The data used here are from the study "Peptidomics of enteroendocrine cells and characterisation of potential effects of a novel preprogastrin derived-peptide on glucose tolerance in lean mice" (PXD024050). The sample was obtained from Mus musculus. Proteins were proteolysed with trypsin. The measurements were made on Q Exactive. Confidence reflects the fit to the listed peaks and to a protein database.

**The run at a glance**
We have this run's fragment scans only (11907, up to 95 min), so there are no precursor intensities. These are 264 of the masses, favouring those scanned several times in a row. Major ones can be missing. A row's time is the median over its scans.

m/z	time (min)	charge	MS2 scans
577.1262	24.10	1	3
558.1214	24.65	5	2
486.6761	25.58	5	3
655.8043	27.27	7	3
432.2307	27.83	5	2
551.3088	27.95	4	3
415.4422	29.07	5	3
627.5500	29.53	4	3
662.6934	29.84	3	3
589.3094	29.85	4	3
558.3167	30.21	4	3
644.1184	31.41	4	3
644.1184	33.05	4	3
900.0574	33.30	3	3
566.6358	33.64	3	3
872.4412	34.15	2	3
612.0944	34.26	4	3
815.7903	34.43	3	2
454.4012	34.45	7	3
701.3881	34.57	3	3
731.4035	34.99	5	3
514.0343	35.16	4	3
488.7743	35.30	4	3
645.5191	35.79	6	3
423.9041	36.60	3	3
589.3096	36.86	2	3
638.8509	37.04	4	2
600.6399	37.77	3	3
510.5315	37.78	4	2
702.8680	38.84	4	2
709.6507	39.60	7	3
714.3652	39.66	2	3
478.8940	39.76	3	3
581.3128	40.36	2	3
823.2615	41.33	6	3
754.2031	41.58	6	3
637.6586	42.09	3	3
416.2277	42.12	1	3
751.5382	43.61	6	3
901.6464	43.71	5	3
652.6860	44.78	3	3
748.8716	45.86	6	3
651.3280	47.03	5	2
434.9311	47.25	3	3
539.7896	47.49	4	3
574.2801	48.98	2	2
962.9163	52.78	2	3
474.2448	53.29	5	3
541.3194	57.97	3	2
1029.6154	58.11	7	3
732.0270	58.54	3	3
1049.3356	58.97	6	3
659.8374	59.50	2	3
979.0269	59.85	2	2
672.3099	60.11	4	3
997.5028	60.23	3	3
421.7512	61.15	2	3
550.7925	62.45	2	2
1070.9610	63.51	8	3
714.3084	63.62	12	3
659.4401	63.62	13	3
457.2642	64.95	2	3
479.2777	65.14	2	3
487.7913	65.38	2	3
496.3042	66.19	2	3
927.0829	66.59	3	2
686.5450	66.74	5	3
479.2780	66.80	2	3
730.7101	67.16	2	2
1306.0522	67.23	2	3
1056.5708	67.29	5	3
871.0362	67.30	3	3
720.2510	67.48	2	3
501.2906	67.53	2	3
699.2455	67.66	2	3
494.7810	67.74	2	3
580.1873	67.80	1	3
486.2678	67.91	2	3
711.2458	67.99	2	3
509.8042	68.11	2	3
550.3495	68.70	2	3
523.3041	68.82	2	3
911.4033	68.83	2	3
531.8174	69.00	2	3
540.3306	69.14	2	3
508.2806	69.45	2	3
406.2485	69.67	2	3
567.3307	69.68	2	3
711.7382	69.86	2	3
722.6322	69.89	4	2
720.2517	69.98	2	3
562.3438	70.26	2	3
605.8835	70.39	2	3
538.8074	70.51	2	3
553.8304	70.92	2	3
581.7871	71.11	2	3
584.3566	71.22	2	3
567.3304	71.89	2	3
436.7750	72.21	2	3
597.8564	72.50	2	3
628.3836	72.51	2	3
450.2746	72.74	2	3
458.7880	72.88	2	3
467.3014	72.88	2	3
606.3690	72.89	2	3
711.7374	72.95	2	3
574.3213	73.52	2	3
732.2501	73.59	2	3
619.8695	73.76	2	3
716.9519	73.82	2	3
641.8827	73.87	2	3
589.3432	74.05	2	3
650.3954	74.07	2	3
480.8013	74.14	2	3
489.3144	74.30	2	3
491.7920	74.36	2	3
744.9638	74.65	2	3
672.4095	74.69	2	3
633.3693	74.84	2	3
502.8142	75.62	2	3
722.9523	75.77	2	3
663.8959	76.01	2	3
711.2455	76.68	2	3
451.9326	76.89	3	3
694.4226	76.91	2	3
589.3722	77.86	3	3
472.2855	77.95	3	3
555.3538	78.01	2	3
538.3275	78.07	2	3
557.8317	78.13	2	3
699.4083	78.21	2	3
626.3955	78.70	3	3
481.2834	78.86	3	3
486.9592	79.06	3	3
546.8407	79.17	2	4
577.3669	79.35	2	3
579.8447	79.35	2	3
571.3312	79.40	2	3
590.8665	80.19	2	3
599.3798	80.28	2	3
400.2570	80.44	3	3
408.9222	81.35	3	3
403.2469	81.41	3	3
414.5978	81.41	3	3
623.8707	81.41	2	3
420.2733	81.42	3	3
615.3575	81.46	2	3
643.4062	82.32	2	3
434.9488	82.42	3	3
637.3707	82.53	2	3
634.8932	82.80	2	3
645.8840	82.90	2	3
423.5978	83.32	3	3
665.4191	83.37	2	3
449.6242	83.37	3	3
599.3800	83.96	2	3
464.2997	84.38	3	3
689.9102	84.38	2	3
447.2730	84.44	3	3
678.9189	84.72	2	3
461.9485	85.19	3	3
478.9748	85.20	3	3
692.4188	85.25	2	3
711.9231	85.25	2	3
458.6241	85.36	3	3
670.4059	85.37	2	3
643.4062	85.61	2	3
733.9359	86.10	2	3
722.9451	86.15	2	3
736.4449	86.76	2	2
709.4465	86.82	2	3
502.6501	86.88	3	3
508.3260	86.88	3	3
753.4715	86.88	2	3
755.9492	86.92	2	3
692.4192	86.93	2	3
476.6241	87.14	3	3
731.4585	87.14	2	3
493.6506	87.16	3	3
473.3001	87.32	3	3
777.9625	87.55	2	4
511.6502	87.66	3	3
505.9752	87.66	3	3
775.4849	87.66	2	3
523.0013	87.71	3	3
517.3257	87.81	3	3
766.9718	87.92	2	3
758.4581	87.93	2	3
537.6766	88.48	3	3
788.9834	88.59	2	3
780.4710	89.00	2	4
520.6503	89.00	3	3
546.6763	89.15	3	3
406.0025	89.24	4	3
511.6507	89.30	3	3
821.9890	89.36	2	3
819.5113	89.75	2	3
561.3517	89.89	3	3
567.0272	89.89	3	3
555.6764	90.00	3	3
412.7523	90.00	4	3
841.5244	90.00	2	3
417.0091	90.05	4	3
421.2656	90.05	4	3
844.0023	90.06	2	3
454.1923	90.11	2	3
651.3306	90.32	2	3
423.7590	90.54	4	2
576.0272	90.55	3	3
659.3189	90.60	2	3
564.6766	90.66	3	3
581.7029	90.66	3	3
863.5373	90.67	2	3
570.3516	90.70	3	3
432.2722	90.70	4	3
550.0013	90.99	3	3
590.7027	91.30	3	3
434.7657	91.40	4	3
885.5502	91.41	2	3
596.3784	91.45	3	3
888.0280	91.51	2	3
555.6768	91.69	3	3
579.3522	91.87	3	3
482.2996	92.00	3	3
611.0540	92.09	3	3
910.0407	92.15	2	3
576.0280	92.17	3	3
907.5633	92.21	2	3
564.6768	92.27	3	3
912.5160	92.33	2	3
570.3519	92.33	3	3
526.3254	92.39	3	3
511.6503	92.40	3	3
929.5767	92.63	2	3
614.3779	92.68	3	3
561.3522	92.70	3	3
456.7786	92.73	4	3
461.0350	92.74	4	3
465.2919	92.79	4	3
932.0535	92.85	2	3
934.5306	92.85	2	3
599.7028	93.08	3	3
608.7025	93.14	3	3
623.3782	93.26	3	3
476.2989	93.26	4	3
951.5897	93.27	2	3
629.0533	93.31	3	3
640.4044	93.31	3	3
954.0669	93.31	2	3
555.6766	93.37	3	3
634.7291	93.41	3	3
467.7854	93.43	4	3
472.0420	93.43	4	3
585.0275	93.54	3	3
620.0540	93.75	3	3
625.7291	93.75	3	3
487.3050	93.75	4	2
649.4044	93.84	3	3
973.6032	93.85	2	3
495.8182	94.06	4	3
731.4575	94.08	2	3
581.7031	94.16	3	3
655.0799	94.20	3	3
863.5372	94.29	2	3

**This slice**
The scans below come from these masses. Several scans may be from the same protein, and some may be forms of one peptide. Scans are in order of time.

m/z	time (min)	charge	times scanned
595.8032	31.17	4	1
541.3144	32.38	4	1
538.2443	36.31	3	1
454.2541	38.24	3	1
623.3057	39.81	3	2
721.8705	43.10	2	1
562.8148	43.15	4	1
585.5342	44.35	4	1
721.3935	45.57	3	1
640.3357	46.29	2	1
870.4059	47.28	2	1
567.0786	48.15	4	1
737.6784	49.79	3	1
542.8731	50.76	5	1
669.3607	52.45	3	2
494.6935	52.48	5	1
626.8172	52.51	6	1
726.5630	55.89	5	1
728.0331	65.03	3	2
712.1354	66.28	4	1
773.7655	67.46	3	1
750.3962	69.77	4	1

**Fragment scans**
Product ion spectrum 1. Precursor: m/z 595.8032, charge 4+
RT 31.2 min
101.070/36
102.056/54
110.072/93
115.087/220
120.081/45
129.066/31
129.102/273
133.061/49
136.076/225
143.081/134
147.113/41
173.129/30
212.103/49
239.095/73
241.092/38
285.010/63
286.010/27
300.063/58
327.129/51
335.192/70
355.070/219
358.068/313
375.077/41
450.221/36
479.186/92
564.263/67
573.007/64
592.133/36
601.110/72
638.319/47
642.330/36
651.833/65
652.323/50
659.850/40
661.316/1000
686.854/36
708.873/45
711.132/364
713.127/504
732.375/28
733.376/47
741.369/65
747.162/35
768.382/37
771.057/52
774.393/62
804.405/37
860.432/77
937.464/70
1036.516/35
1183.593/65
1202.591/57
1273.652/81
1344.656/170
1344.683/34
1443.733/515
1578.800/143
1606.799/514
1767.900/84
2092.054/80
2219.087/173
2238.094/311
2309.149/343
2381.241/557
Call: AAEQNVSKLHHEVYLPNDTSK
Posterior probability: 0.99
From: Unconventional myosin-VIIb (Myo7b, Q99MZ6)
Peak labels: 101.070 Imm-Q, 102.056 Imm-E, 110.072 Imm-H, 115.087 a2, 129.102 y1-H2O, 136.076 Imm-Y, 143.081 b2, 147.113 y1, 212.103 PN internal, 327.129 PND internal, 335.192 y3, 450.221 y4, 564.263 y5, 661.316 y6, 768.382 y13-NH3 2+, 774.393 y7, 860.432 b15 2+, 937.464 y8, 1036.516 y9, 1344.656 b12, 1443.733 b13, 1578.800 a14, 1606.799 b14, 1767.900 y15, 2092.054 y18-NH3, 2238.094 y19, 2309.149 y20

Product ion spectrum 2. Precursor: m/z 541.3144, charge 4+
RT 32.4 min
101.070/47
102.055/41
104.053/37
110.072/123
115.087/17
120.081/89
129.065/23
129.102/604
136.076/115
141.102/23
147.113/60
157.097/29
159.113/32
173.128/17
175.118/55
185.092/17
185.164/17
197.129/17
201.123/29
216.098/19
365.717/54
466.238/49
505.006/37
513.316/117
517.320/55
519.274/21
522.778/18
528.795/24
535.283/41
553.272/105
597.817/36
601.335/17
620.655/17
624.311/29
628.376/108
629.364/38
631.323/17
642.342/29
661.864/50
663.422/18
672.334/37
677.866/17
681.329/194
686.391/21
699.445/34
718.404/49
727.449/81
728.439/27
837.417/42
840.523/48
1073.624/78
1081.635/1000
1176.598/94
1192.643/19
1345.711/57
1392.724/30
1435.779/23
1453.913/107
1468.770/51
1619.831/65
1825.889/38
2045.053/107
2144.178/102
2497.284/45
Call: RLVTTGVLKQTKGVGASGSFR
Posterior probability: 0.99
From: Histone H1.0 (H1-0, P10922)
Peak labels: 101.070 Imm-Q, 120.081 Imm-F, 175.118 y1, 216.098 GAS internal, 466.238 y4, 553.272 y5, 597.817 y12 2+, 624.311 y6, 628.376 b6, 661.864 y13 2+, 663.422 b12 2+, 681.329 y7, 718.404 y14 2+, 727.449 b7, 837.417 y9, 840.523 b8, 1176.598 y12-H2O, 1435.779 y14

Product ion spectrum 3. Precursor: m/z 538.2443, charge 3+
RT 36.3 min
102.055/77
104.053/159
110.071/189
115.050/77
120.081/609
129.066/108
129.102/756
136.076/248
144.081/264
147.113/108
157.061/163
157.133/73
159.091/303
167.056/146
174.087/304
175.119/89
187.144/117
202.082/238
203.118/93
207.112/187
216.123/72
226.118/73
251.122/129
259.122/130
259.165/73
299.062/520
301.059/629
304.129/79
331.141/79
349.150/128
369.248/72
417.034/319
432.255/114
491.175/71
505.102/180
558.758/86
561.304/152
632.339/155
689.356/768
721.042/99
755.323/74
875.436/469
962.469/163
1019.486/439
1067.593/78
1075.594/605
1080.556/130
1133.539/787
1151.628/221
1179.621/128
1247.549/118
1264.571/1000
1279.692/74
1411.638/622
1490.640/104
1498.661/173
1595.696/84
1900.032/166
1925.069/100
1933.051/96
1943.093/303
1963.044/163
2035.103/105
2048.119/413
Call: NSFMNGSWGAEERK
Posterior probability: 0.99
From: Galectin-4 (Lgals4, Q8K419)
Peak labels: 102.055 Imm-E, 104.053 Imm-M, 120.081 Imm-F, 129.066 GA internal, 129.102 y1-H2O, 147.113 y1, 159.091 Imm-W, 174.087 a2, 202.082 b2, 331.141 b3-H2O, 349.150 b3, 432.255 y3, 558.758 y10-NH3 2+, 561.304 y4, 632.339 y5, 689.356 y6, 875.436 y7, 962.469 y8, 1019.486 y9, 1133.539 y10, 1247.549 y11-NH3, 1264.571 y11, 1411.638 y12, 1498.661 y13

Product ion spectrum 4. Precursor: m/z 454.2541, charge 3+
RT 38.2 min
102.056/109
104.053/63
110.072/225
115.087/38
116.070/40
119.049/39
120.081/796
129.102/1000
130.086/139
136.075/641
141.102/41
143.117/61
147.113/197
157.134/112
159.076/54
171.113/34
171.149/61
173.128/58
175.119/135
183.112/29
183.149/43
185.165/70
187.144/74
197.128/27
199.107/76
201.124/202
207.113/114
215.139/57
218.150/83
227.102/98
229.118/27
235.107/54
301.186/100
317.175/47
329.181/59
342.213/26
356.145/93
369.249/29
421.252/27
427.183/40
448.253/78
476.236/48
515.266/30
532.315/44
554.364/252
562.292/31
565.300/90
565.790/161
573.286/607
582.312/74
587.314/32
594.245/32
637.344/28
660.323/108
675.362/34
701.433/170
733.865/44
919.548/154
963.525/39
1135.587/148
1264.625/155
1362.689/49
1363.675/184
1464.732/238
Call: GGVKIVFSPEEAK
Posterior probability: 0.99
From: Succinate--CoA ligase [ADP-forming] subunit beta, mitochondrial (Sucla2, Q9Z2I9)
Peak labels: 102.056 Imm-E, 120.081 Imm-F, 129.102 y1-H2O, 130.086 y1-NH3, 147.113 y1, 201.124 y2-NH3, 218.150 y2, 329.181 y3-H2O, 342.213 b4, 356.145 PEE internal, 427.183 PEEA internal, 448.253 prec-H2O 3+, 476.236 y4, 554.364 b6, 573.286 y5, 660.323 y6, 701.433 b7

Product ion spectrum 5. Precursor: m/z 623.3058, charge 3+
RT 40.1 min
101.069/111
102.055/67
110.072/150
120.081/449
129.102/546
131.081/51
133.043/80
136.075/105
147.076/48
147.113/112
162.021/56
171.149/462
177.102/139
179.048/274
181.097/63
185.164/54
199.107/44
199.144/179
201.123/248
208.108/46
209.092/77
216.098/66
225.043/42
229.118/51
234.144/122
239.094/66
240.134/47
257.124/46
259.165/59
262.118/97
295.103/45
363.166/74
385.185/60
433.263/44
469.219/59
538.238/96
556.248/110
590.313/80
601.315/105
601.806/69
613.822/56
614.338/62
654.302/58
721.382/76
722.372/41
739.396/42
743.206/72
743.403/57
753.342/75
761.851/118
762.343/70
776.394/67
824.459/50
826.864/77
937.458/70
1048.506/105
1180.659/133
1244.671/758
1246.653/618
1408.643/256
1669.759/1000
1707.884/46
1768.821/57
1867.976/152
Call: VVFNTMQSGQWGKEEK
Posterior probability: 0.99
From: Galectin-4 (Lgals4, Q8K419)
Peak labels: 101.069 Imm-Q, 102.055 Imm-E, 120.081 Imm-F, 129.102 y1-H2O, 147.113 y1, 171.149 a2, 199.144 b2, 363.166 FNT internal, 590.313 y5, 654.302 y11 2+, 753.342 y13-NH3 2+, 761.851 y13 2+, 776.394 y6, 826.864 y14-NH3 2+, 1048.506 y9, 1408.643 y12, 1669.759 y14, 1768.821 y15

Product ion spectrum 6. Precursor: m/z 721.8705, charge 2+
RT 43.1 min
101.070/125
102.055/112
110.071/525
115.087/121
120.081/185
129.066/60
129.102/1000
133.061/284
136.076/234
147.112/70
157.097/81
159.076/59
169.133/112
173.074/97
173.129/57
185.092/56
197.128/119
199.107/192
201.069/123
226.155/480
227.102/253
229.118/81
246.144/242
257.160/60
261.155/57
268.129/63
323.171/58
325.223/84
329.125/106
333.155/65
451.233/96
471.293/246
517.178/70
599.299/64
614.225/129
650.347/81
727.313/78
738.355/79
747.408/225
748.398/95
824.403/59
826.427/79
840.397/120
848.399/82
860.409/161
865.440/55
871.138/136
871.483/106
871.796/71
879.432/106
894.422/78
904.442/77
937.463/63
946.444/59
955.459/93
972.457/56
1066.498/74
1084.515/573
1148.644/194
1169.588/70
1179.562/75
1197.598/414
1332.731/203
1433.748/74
Call: GAKLTPEEEEILN
Posterior probability: 0.99
From: Small ribosomal subunit protein eS8 (Rps8, P62242)
Peak labels: 101.070 a2, 102.055 Imm-E, 129.066 b2, 133.061 y1, 229.118 y2-NH3, 246.144 y2, 257.160 b3, 471.293 b5, 517.178 EEEE internal, 599.299 b11 2+, 614.225 PEEEE internal, 727.313 PEEEEI internal, 826.427 b8, 937.463 b9-H2O, 955.459 b9, 972.457 y8, 1066.498 b10-H2O, 1084.515 b10, 1197.598 b11

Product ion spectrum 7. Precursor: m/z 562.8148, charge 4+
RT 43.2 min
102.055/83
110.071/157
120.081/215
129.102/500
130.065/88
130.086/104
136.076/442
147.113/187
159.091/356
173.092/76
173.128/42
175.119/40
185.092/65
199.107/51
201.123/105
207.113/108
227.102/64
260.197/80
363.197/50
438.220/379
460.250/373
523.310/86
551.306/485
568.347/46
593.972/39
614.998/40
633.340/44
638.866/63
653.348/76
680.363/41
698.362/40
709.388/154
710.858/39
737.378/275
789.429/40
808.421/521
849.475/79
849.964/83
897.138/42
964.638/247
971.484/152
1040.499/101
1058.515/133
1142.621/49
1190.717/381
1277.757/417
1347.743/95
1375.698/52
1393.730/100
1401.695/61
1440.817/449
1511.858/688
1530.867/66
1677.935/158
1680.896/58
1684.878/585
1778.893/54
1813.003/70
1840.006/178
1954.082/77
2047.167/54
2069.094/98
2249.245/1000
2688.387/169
Call: SRGHLWAYSPEPLRQPLLK
Posterior probability: 0.99
From: Unconventional myosin-VIIb (Myo7b, Q99MZ6)
Peak labels: 102.055 Imm-E, 110.071 Imm-H, 129.102 y1-H2O, 130.086 y1-NH3, 136.076 Imm-Y, 147.113 y1, 159.091 Imm-W, 185.092 SP internal, 199.107 PE-CO internal, 227.102 PE internal, 260.197 y2, 438.220 b4, 523.310 a5, 551.306 b5, 709.388 a6, 737.378 b6, 808.421 b7, 849.475 y14 2+, 964.638 y8, 971.484 b8, 1040.499 b9-H2O, 1058.515 b9, 1190.717 y10, 1277.757 y11, 1440.817 y12, 1511.858 y13, 1680.896 y14-NH3, 1778.893 b15

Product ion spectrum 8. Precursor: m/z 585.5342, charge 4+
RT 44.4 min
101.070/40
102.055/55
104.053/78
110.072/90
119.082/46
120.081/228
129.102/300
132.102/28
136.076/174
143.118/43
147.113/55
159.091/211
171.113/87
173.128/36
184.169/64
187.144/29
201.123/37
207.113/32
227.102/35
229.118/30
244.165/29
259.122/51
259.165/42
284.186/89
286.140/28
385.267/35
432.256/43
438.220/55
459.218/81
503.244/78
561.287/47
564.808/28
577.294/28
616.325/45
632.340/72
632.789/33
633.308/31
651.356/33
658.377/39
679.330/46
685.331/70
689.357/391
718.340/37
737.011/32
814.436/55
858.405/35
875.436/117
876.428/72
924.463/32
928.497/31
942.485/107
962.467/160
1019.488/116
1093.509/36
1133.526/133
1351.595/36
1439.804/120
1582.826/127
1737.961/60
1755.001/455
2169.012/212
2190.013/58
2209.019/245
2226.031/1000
Relative to scan 3, the neutral mass is about 726.40 Da heavier. Shared peaks include scan 3's y1, y3, y5, y6, y7, y8, y9 and y10.
Call: IGDSVVRNSFMNGSWGAEERK
Posterior probability: 0.99
From: Galectin-4 (Lgals4, Q8K419)
Peak labels: 102.055 Imm-E, 104.053 Imm-M, 120.081 Imm-F, 129.102 y1-H2O, 143.118 a2, 147.113 y1, 159.091 Imm-W, 171.113 b2, 286.140 b3, 432.256 y3, 438.220 y7 2+, 632.340 y5, 632.789 y11 2+, 685.331 y18 3+, 689.357 y6, 858.405 y7-NH3, 875.436 y7, 962.467 y8, 1019.488 y9, 1133.526 y10, 2169.012 y19, 2209.019 y20-NH3, 2226.031 y20

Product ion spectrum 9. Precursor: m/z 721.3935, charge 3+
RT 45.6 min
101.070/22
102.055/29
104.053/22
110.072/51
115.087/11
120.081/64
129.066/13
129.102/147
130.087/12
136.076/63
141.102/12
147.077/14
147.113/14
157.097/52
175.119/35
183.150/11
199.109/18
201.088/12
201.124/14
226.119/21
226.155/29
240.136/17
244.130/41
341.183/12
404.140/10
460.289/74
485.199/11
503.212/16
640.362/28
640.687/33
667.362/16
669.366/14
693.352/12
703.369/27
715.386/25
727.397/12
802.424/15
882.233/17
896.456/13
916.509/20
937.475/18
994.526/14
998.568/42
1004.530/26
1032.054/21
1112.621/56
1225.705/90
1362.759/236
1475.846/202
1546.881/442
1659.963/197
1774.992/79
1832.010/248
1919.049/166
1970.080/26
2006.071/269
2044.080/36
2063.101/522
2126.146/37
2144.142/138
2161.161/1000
Call: VGSSGDIALHLNPRIGDSVVR
Posterior probability: 0.99
From: Galectin-4 (Lgals4, Q8K419)
Peak labels: 110.072 Imm-H, 129.102 a2, 157.097 b2, 175.119 y1, 226.119 b3-H2O, 244.130 b3, 460.289 y4, 485.199 b6-H2O, 503.212 b6, 669.366 y19 3+, 715.386 prec-H2O 3+, 916.509 y17 2+, 937.475 b10, 994.526 b20 2+, 998.568 y9, 1032.054 y20 2+, 1112.621 y10, 1225.705 y11, 1362.759 y12, 1475.846 y13, 1546.881 y14, 1659.963 y15, 1774.992 y16, 1832.010 y17, 1919.049 y18, 2006.071 y19, 2063.101 y20

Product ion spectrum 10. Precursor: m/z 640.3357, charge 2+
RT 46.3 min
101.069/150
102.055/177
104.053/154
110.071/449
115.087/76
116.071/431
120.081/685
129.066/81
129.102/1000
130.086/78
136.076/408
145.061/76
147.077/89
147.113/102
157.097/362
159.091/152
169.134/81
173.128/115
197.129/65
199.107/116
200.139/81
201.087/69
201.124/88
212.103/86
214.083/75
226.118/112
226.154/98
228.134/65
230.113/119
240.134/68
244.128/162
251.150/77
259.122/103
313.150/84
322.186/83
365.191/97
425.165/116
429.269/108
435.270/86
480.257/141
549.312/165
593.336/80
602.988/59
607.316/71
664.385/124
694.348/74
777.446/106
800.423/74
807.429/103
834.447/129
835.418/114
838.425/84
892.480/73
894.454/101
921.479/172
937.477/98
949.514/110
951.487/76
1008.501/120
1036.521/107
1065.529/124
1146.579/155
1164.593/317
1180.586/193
Relative to scan 9, this peptide measures about 882.50 Da lighter. Shared peaks include scan 9's b2, b3 and b10. Shifted by that mass: that scan's y9 to 116.071 (y1 here), y10 to 230.113 (y2 here), y12 to 480.257 (y4 here), y13 to 593.336 (y5 here), y14 to 664.385 (y6 here).
Call: VGSSGDIALHLNP
Posterior probability: 0.99
From: Galectin-4 (Lgals4, Q8K419)
Peak labels: 110.071 Imm-H, 116.071 y1, 129.102 a2, 145.061 GS internal, 157.097 b2, 200.139 LN-CO internal, 212.103 y2-H2O, 226.118 b3-H2O, 228.134 LN internal, 230.113 y2, 244.128 b3, 251.150 LH internal, 313.150 b4-H2O, 322.186 ALH internal, 365.191 HLN internal, 435.270 IALH internal, 480.257 y4, 593.336 y5, 664.385 y6, 800.423 b9, 892.480 y8, 937.477 b10, 949.514 y9, 1146.579 b12-H2O, 1164.593 b12, 1180.586 y12

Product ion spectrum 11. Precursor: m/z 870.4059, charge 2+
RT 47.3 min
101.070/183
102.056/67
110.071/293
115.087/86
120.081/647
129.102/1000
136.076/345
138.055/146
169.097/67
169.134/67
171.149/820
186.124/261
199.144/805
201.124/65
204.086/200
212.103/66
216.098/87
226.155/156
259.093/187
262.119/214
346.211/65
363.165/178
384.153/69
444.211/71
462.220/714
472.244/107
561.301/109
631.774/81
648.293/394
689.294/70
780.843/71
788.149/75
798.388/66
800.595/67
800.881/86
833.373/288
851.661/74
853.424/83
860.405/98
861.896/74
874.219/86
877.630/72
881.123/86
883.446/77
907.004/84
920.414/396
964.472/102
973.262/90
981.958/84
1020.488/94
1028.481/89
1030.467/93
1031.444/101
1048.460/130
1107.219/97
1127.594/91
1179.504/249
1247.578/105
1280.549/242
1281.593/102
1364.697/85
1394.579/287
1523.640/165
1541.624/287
Relative to scan 5, this peptide measures about 128.10 Da lighter. The peaks in common include scan 5's b2. Moved by the same mass: that scan's y5 to 462.220 (y4 here), y6 to 648.293 (y5 here), y9 to 920.414 (y8 here), y12 to 1280.549 (y11 here).
Call: VVFNTMQSGQWGKEE
Posterior probability: 0.99
From: Galectin-4 (Lgals4, Q8K419)
Peak labels: 101.070 Imm-Q, 102.056 Imm-E, 120.081 Imm-F, 171.149 a2, 186.124 GK internal, 199.144 b2, 216.098 NT internal, 259.093 y2-H2O, 262.119 FN internal, 346.211 b3, 363.165 FNT internal, 444.211 y4-H2O, 462.220 y4, 561.301 b5, 631.774 y11-H2O 2+, 648.293 y5, 689.294 y12-NH3 2+, 833.373 y7, 861.896 prec-NH3 2+, 920.414 y8, 1030.467 y9-H2O, 1031.444 y9-NH3, 1048.460 y9, 1179.504 y10, 1280.549 y11, 1394.579 y12, 1523.640 y13-H2O

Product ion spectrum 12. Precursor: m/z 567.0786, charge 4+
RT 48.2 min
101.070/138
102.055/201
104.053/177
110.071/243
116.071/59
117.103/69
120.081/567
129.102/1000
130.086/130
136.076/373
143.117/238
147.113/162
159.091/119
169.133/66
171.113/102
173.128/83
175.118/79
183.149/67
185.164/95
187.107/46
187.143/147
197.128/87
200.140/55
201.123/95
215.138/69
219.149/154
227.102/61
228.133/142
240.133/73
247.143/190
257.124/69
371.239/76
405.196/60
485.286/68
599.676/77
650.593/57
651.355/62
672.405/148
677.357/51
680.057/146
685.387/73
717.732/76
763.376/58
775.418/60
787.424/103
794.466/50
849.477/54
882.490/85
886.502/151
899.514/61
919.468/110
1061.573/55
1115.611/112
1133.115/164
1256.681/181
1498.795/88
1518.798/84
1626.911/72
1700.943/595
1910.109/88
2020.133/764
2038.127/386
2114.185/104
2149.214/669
Call: VQQLVAKELGQIGTRLTPADK
Posterior probability: 0.90
From: Lipid droplet-regulating VLDL assembly factor AUP1 (Aup1, P70295)
Peak labels: 101.070 Imm-Q, 102.055 Imm-E, 129.102 y1-H2O, 130.086 y1-NH3, 147.113 y1, 200.140 a2, 228.133 b2, 371.239 TRL internal, 599.676 y17 3+, 680.057 y19 3+, 685.387 y13 2+, 849.477 y16 2+, 1256.681 y12, 1498.795 y14, 1626.911 y15, 1910.109 y18, 2020.133 y19-H2O, 2038.127 y19, 2149.214 y20-NH3

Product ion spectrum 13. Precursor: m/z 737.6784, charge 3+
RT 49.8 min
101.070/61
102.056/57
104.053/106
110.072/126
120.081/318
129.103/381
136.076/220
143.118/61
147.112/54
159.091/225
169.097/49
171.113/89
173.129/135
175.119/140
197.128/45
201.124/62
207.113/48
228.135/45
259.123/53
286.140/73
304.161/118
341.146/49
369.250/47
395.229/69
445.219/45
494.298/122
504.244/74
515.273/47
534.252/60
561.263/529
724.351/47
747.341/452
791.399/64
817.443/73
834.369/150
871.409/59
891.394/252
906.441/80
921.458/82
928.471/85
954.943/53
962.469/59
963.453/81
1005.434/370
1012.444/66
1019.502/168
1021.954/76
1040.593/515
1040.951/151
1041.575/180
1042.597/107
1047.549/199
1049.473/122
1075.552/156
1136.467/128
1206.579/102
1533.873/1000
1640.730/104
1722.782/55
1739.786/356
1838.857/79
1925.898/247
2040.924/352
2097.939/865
Compared with scan 8, this peptide measures about 128.09 Da lighter. Shared peaks include scan 8's b2 and b3. Shifted by that mass: scan 8's y3 to 304.161 (y2 here), y5 to 504.244 (y4 here), y6 to 561.263 (y5 here), y7 to 747.341 (y6 here), y8 to 834.369 (y7 here).
Call: IGDSVVRNSFMNGSWGAEER
Posterior probability: 0.99
From: Galectin-4 (Lgals4, Q8K419)
Peak labels: 102.056 Imm-E, 104.053 Imm-M, 120.081 Imm-F, 143.118 a2, 159.091 Imm-W, 171.113 b2, 175.119 y1, 286.140 b3, 304.161 y2, 504.244 y4, 561.263 y5, 747.341 y6, 834.369 y7, 891.394 y8, 928.471 b9, 954.943 y17-NH3 2+, 963.453 y17 2+, 1005.434 y9, 1012.444 y18-NH3 2+, 1040.951 y19-NH3 2+, 1049.473 y19 2+, 1075.552 b10, 1136.467 y10, 1206.579 b11, 1640.730 y14, 1722.782 y15-NH3, 1739.786 y15, 1838.857 y16, 1925.898 y17, 2040.924 y18, 2097.939 y19

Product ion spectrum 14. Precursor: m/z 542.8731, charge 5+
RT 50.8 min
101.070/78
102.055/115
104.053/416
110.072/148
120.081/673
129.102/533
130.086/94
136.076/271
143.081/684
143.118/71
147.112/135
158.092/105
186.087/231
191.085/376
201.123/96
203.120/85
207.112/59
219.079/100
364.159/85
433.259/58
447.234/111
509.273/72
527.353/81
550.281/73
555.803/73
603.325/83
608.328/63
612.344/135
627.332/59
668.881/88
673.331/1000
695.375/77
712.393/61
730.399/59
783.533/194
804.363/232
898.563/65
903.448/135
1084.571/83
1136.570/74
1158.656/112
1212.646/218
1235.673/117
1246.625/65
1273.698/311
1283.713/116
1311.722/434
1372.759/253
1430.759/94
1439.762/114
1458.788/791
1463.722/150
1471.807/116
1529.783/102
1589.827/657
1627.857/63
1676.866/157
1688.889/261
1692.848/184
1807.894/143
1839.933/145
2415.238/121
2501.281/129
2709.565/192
Call: SMPFQKGKHFELVFMVMPEHYK
Posterior probability: 0.90
From: Galectin-4 (Lgals4, Q8K419) (or a close relative)
Peak labels: 101.070 Imm-Q, 102.055 Imm-E, 104.053 Imm-M, 110.072 Imm-H, 120.081 Imm-F, 129.102 y1-H2O, 130.086 y1-NH3, 136.076 Imm-Y, 147.112 y1, 191.085 a2, 219.079 b2, 364.159 PEH internal, 447.234 y3, 673.331 y5, 804.363 y6, 903.448 y7, 1246.625 y20 2+, 1529.783 b13, 1676.866 b14, 1807.894 b15

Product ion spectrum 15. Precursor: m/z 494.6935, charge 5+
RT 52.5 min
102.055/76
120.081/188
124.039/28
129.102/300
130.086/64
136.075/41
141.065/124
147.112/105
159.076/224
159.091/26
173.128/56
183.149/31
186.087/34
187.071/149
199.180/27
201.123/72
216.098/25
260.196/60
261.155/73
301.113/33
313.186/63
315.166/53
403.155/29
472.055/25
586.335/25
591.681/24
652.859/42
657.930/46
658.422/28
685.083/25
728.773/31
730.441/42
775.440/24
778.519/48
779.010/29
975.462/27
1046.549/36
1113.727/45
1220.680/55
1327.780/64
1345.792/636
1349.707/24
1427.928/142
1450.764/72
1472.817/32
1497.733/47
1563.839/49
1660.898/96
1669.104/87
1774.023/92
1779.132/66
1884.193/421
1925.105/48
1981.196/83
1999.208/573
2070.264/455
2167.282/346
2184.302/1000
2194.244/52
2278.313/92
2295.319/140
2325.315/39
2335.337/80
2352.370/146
Call: VGENADSQIKLSIKRLVTTGVLK
Posterior probability: 0.90
From: Histone H1.0 (H1-0, P10922)
Peak labels: 102.055 Imm-E, 129.102 a2, 130.086 y1-NH3, 141.065 TG-H2O internal, 147.112 y1, 159.076 TG internal, 173.128 LS-CO internal, 186.087 NA internal, 187.071 GE internal, 201.123 LS internal, 216.098 SQ internal, 260.196 y2, 301.113 GEN internal, 657.930 y12 2+, 728.773 y20 3+, 778.519 y14 2+, 1427.928 y13, 1669.104 y15, 1884.193 y17, 1981.196 y18-H2O, 1999.208 y18, 2070.264 y19, 2167.282 y20-NH3, 2184.302 y20, 2295.319 y21-H2O, 2352.370 y22-H2O

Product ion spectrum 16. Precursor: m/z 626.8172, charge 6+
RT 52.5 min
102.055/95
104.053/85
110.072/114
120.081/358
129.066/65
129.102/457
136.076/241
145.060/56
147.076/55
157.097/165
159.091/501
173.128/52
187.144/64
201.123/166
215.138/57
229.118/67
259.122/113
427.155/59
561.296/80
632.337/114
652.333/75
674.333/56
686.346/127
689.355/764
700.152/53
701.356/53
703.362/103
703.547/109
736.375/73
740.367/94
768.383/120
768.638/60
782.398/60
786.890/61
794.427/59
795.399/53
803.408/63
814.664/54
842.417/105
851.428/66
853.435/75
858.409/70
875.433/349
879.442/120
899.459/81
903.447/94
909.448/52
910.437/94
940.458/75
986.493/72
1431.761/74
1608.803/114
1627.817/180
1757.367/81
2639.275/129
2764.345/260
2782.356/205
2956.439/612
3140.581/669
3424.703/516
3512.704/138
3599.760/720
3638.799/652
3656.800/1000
Relative to scan 8, this peptide measures about 1416.75 Da heavier. Recurring here: scan 8's y5, y6 and y7.
Call: VGSSGDIALHLNPRIGDSVVRNSFMNGSWGAEERK
Posterior probability: 0.90
From: Galectin-4 (Lgals4, Q8K419)
Peak labels: 102.055 Imm-E, 104.053 Imm-M, 110.072 Imm-H, 120.081 Imm-F, 129.066 GA internal, 129.102 a2, 145.060 GS internal, 157.097 b2, 159.091 Imm-W, 201.123 DI-CO internal, 229.118 DI internal, 561.296 y4, 632.337 y5, 689.355 y6, 782.398 b9-H2O, 794.427 b16 2+, 858.409 y7-NH3, 875.433 y7, 940.458 y25 3+, 2956.439 y26, 3140.581 y28, 3512.704 y32, 3599.760 y33, 3638.799 y34-H2O, 3656.800 y34

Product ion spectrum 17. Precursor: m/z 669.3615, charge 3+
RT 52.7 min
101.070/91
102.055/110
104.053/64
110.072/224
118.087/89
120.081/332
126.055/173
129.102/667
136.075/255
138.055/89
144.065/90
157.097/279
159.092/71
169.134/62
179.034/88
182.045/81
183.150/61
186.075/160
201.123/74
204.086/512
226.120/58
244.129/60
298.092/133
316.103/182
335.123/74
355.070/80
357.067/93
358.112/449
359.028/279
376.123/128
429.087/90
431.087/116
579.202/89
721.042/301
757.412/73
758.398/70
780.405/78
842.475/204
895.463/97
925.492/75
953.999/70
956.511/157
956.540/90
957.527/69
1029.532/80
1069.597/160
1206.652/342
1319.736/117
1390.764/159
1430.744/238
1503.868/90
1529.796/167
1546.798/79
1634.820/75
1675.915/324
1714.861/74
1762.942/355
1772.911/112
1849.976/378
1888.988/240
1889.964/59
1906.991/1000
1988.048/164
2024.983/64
Compared with scan 9, this peptide measures about 156.10 Da lighter. Shared peaks include that scan's b2 and b3. Moved by the same mass: scan 9's y9 to 842.475 (y8 here), y10 to 956.511 (y9 here), y11 to 1069.597 (y10 here), y12 to 1206.652 (y11 here), y13 to 1319.736 (y12 here).
Call: VGSSGDIALHLNPRIGDSVV
Posterior probability: 0.99
From: Galectin-4 (Lgals4, Q8K419)
Peak labels: 110.072 Imm-H, 118.087 y1, 129.102 a2, 157.097 b2, 226.120 b3-H2O, 244.129 b3, 757.412 b15-NH3 2+, 842.475 y8, 895.463 b18 2+, 925.492 y18 2+, 953.999 y19 2+, 956.511 y9, 1069.597 y10, 1206.652 y11, 1319.736 y12, 1390.764 y13, 1503.868 y14, 1675.915 y16, 1762.942 y17, 1772.911 b18-NH3, 1849.976 y18, 1888.988 b19, 1889.964 y19-NH3, 1906.991 y19

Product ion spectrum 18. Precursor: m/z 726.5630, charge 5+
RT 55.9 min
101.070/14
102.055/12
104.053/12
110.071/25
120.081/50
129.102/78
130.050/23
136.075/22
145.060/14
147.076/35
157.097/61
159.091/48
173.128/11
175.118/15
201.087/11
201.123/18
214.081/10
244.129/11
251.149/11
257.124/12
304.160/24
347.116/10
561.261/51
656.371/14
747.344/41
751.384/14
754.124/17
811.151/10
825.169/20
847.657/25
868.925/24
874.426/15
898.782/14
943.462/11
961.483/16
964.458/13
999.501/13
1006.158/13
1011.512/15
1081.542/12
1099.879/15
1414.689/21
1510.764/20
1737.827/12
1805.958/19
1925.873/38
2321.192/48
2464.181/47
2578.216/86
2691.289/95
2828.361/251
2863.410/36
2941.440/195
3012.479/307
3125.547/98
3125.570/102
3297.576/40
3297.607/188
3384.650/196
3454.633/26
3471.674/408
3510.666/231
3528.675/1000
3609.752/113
Call: VGSSGDIALHLNPRIGDSVVRNSFMNGSWGAEER with an M+1 precursor
Posterior probability: 0.90
From: Galectin-4 (Lgals4, Q8K419)
Peak labels: 102.055 Imm-E, 104.053 Imm-M, 110.071 Imm-H, 120.081 Imm-F, 129.102 a2, 145.060 GS internal, 157.097 b2, 159.091 Imm-W, 175.118 y1, 201.087 AE internal, 244.129 b3, 251.149 LH internal, 304.160 y2, 347.116 SSGD internal, 561.261 y5, 747.344 y6, 943.462 y25 3+, 1099.879 y30 3+, 1414.689 y25 2+, 1925.873 y17, 2464.181 y22, 2578.216 y23, 2691.289 y24, 2828.361 y25, 2863.410 b28-H2O, 2941.440 y26, 3012.479 y27, 3125.570 y28, 3297.607 y30, 3384.650 y31, 3454.633 y32-NH3, 3471.674 y32, 3510.666 y33-H2O, 3528.675 y33

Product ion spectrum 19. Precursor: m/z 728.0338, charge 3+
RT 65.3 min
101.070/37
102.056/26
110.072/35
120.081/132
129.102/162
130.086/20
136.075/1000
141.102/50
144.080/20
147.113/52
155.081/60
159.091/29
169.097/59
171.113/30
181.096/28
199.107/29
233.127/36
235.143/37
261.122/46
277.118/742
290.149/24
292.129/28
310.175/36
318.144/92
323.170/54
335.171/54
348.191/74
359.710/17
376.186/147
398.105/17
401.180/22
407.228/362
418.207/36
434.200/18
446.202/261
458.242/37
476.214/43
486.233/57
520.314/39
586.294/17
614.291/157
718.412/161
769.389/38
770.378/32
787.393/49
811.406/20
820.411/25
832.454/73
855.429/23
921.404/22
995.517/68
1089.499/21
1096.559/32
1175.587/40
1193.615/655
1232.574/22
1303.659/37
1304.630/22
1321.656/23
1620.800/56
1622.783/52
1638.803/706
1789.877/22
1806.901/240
Call: (ac)-AYVPAPGYQPTYNPTLPYK
Posterior probability: 0.99
From: Galectin-4 (Lgals4, Q8K419) (or a close relative)
Peak labels: 101.070 Imm-Q, 129.102 y1-H2O, 130.086 y1-NH3, 136.075 Imm-Y, 141.102 PA-CO internal, 147.113 y1, 155.081 PG internal, 169.097 PA internal, 171.113 PT-CO internal, 181.096 PT-H2O internal, 199.107 PT internal, 233.127 PY-CO internal, 261.122 PY internal, 277.118 b2, 292.129 YQ internal, 310.175 y2, 318.144 PGY internal, 323.170 PAPG internal, 348.191 a3, 359.710 y6 2+, 376.186 b3, 407.228 y3, 446.202 PGYQ internal, 476.214 PTYN internal, 486.233 PAPGY internal, 520.314 y4, 614.291 PAPGYQ internal, 718.412 y6, 832.454 y7, 855.429 y15 2+, 995.517 y8, 1096.559 y9, 1193.615 y10, 1303.659 y11-H2O, 1620.800 y14-H2O, 1638.803 y14, 1789.877 y16-NH3, 1806.901 y16

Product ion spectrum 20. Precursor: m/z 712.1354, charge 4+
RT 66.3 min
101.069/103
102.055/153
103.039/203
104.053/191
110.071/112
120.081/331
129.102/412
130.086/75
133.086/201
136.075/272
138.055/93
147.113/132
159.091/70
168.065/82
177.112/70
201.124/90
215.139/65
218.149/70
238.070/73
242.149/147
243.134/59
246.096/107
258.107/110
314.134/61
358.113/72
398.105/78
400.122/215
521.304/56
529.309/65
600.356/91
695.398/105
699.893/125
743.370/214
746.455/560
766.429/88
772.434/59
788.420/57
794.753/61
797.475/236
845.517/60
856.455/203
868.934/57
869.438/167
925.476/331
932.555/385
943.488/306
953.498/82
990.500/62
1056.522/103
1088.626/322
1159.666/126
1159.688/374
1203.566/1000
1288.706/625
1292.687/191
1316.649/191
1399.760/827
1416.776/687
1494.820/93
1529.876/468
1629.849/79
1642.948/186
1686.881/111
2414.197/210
Call: LSLHEYLSMELLQEAGVSVPKGFVAK
Posterior probability: 0.99
From: Succinate--CoA ligase [ADP-forming] subunit beta, mitochondrial (Sucla2, Q9Z2I9)
Peak labels: 101.069 Imm-Q, 102.055 Imm-E, 104.053 Imm-M, 110.071 Imm-H, 120.081 Imm-F, 129.102 y1-H2O, 130.086 y1-NH3, 136.075 Imm-Y, 147.113 y1, 201.124 b2, 215.139 EL-CO internal, 218.149 y2, 242.149 LQ internal, 243.134 EL internal, 258.107 QE internal, 521.304 y5, 529.309 PKGFV internal, 699.893 y14-H2O 2+, 743.370 b6, 746.455 y7, 794.753 b22 3+, 845.517 y8, 856.455 b7, 925.476 b8-H2O, 932.555 y9, 943.488 b8, 1056.522 b9-H2O, 1159.688 y12, 1203.566 b10, 1288.706 y13, 1316.649 b11, 1399.760 y14-NH3, 1416.776 y14, 1529.876 y15, 1642.948 y16

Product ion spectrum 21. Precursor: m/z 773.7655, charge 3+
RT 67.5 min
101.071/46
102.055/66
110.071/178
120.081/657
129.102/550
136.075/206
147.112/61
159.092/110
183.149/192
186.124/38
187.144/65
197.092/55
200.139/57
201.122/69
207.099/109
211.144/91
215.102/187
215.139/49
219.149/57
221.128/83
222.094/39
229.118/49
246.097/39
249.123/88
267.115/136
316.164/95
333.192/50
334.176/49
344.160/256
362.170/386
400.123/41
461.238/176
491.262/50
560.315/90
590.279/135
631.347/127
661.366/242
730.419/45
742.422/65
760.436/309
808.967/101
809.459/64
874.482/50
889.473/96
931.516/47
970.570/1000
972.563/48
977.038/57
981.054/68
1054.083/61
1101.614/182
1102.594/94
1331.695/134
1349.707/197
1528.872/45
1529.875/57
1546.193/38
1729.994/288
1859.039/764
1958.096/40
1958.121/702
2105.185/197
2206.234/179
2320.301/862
Call: (ac)-ATFVELSTKAKMPLVGLGTWK
Posterior probability: 0.50
Competing matches: (ac)-ATFVELSTKAKMPIVGLGTWK - 0.50
From: Aldo-keto reductase family 1 member B7 (Akr1b7, P21300) (or a close relative)
Peak labels, assuming the first: 102.055 Imm-E, 120.081 Imm-F, 129.102 y1-H2O, 147.112 y1, 159.092 Imm-W, 183.149 PL-CO internal, 197.092 b2-H2O, 200.139 KA internal, 201.122 LS internal, 211.144 PL internal, 215.102 b2, 221.128 TF-CO internal, 229.118 VE internal, 249.123 TF internal, 316.164 y2-NH3, 333.192 y2, 334.176 a3, 344.160 b3-H2O, 362.170 b3, 461.238 b4, 491.262 y4, 590.279 b5, 661.366 y6, 742.422 y7-H2O, 760.436 y7, 808.967 y15 2+, 970.570 y9, 1101.614 y10, 1331.695 b12-H2O, 1349.707 b12, 1529.875 y14, 1729.994 y16, 1859.039 y17, 1958.121 y18, 2105.185 y19, 2206.234 y20

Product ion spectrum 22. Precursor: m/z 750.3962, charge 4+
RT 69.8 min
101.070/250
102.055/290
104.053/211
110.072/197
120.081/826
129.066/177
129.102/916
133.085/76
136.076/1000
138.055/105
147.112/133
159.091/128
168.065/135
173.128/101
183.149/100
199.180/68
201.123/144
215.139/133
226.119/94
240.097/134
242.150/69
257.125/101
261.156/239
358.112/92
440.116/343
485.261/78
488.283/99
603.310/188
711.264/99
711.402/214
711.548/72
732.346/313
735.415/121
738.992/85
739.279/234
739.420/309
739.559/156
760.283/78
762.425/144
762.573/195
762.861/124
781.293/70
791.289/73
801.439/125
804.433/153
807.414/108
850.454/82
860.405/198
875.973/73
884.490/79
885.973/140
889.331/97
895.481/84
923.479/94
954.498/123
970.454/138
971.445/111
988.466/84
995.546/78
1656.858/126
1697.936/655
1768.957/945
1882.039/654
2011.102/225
Call: MEGIGLKKTPMGIILDALEQQEDNINK
Posterior probability: 0.90
From: PRA1 family protein 3 (Arl6ip5, Q8R5J9)
Peak labels: 101.070 Imm-Q, 102.055 Imm-E, 104.053 Imm-M, 129.102 y1-H2O, 147.112 y1, 261.156 y2, 488.283 y4, 603.310 y5, 732.346 y6, 735.415 b14 2+, 860.405 y7, 875.973 b17-H2O 2+, 970.454 y8-H2O, 971.445 y8-NH3, 988.466 y8, 1697.936 b16, 1768.957 b17, 1882.039 b18, 2011.102 b19

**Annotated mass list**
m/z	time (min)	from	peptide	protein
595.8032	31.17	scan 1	AAEQNVSKLHHEVYLPNDTSK	Myo7b
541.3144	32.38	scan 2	RLVTTGVLKQTKGVGASGSFR	H1-0
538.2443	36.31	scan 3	NSFMNGSWGAEERK	Lgals4
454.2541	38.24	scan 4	GGVKIVFSPEEAK	Sucla2
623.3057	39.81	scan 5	VVFNTMQSGQWGKEEK	Lgals4
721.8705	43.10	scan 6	GAKLTPEEEEILN	Rps8
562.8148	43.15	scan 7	SRGHLWAYSPEPLRQPLLK	Myo7b
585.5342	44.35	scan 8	IGDSVVRNSFMNGSWGAEERK	Lgals4
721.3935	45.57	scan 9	VGSSGDIALHLNPRIGDSVVR	Lgals4
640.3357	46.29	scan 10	VGSSGDIALHLNP	Lgals4
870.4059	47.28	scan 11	VVFNTMQSGQWGKEE	Lgals4
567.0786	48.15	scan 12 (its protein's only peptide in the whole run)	VQQLVAKELGQIGTRLTPADK	Aup1 (rests on one peptide)
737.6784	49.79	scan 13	IGDSVVRNSFMNGSWGAEER	Lgals4
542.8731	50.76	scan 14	SMPFQKGKHFELVFMVMPEHYK	Lgals4 (or a close relative)
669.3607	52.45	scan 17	VGSSGDIALHLNPRIGDSVV	Lgals4
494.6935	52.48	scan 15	VGENADSQIKLSIKRLVTTGVLK	H1-0
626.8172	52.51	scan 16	VGSSGDIALHLNPRIGDSVVRNSFMNGSWGAEERK	Lgals4
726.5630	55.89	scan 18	VGSSGDIALHLNPRIGDSVVRNSFMNGSWGAEER with an M+1 precursor	Lgals4
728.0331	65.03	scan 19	(ac)-AYVPAPGYQPTYNPTLPYK	Lgals4 (or a close relative)
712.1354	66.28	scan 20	LSLHEYLSMELLQEAGVSVPKGFVAK	Sucla2
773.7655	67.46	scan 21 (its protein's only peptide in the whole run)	(ac)-ATFVELSTKAKMPLVGLGTWK (I or L uncertain)	Akr1b7 (or a close relative) (rests on one peptide)
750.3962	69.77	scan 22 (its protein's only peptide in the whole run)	MEGIGLKKTPMGIILDALEQQEDNINK	Arl6ip5 (rests on one peptide)

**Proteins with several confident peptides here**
- Scans 1 and 7: 2 peptides of Unconventional myosin-VIIb (Myo7b, Q99MZ6). These scans cover residues 1634-1652 and 1788-1808 of its 2113 residues.
- Scans 2 and 15: 2 peptides of Histone H1.0 (H1-0, P10922). These scans cover residues 60-94 of its 194 residues.
- Scans 3, 5, 8, 9, 10, 11, 13, 14, 16, 17, 18 and 19: 12 peptides of Galectin-4 (Lgals4, Q8K419). These scans cover residues 2-20, 74-89, 92-113 and 231-265 of its 326 residues. 2 of the peptides could also come from a close relative.
- Scans 4 and 20: 2 peptides of Succinate--CoA ligase [ADP-forming] subunit beta, mitochondrial (Sucla2, Q9Z2I9). These scans cover residues 53-78 and 117-129 of its 463 residues.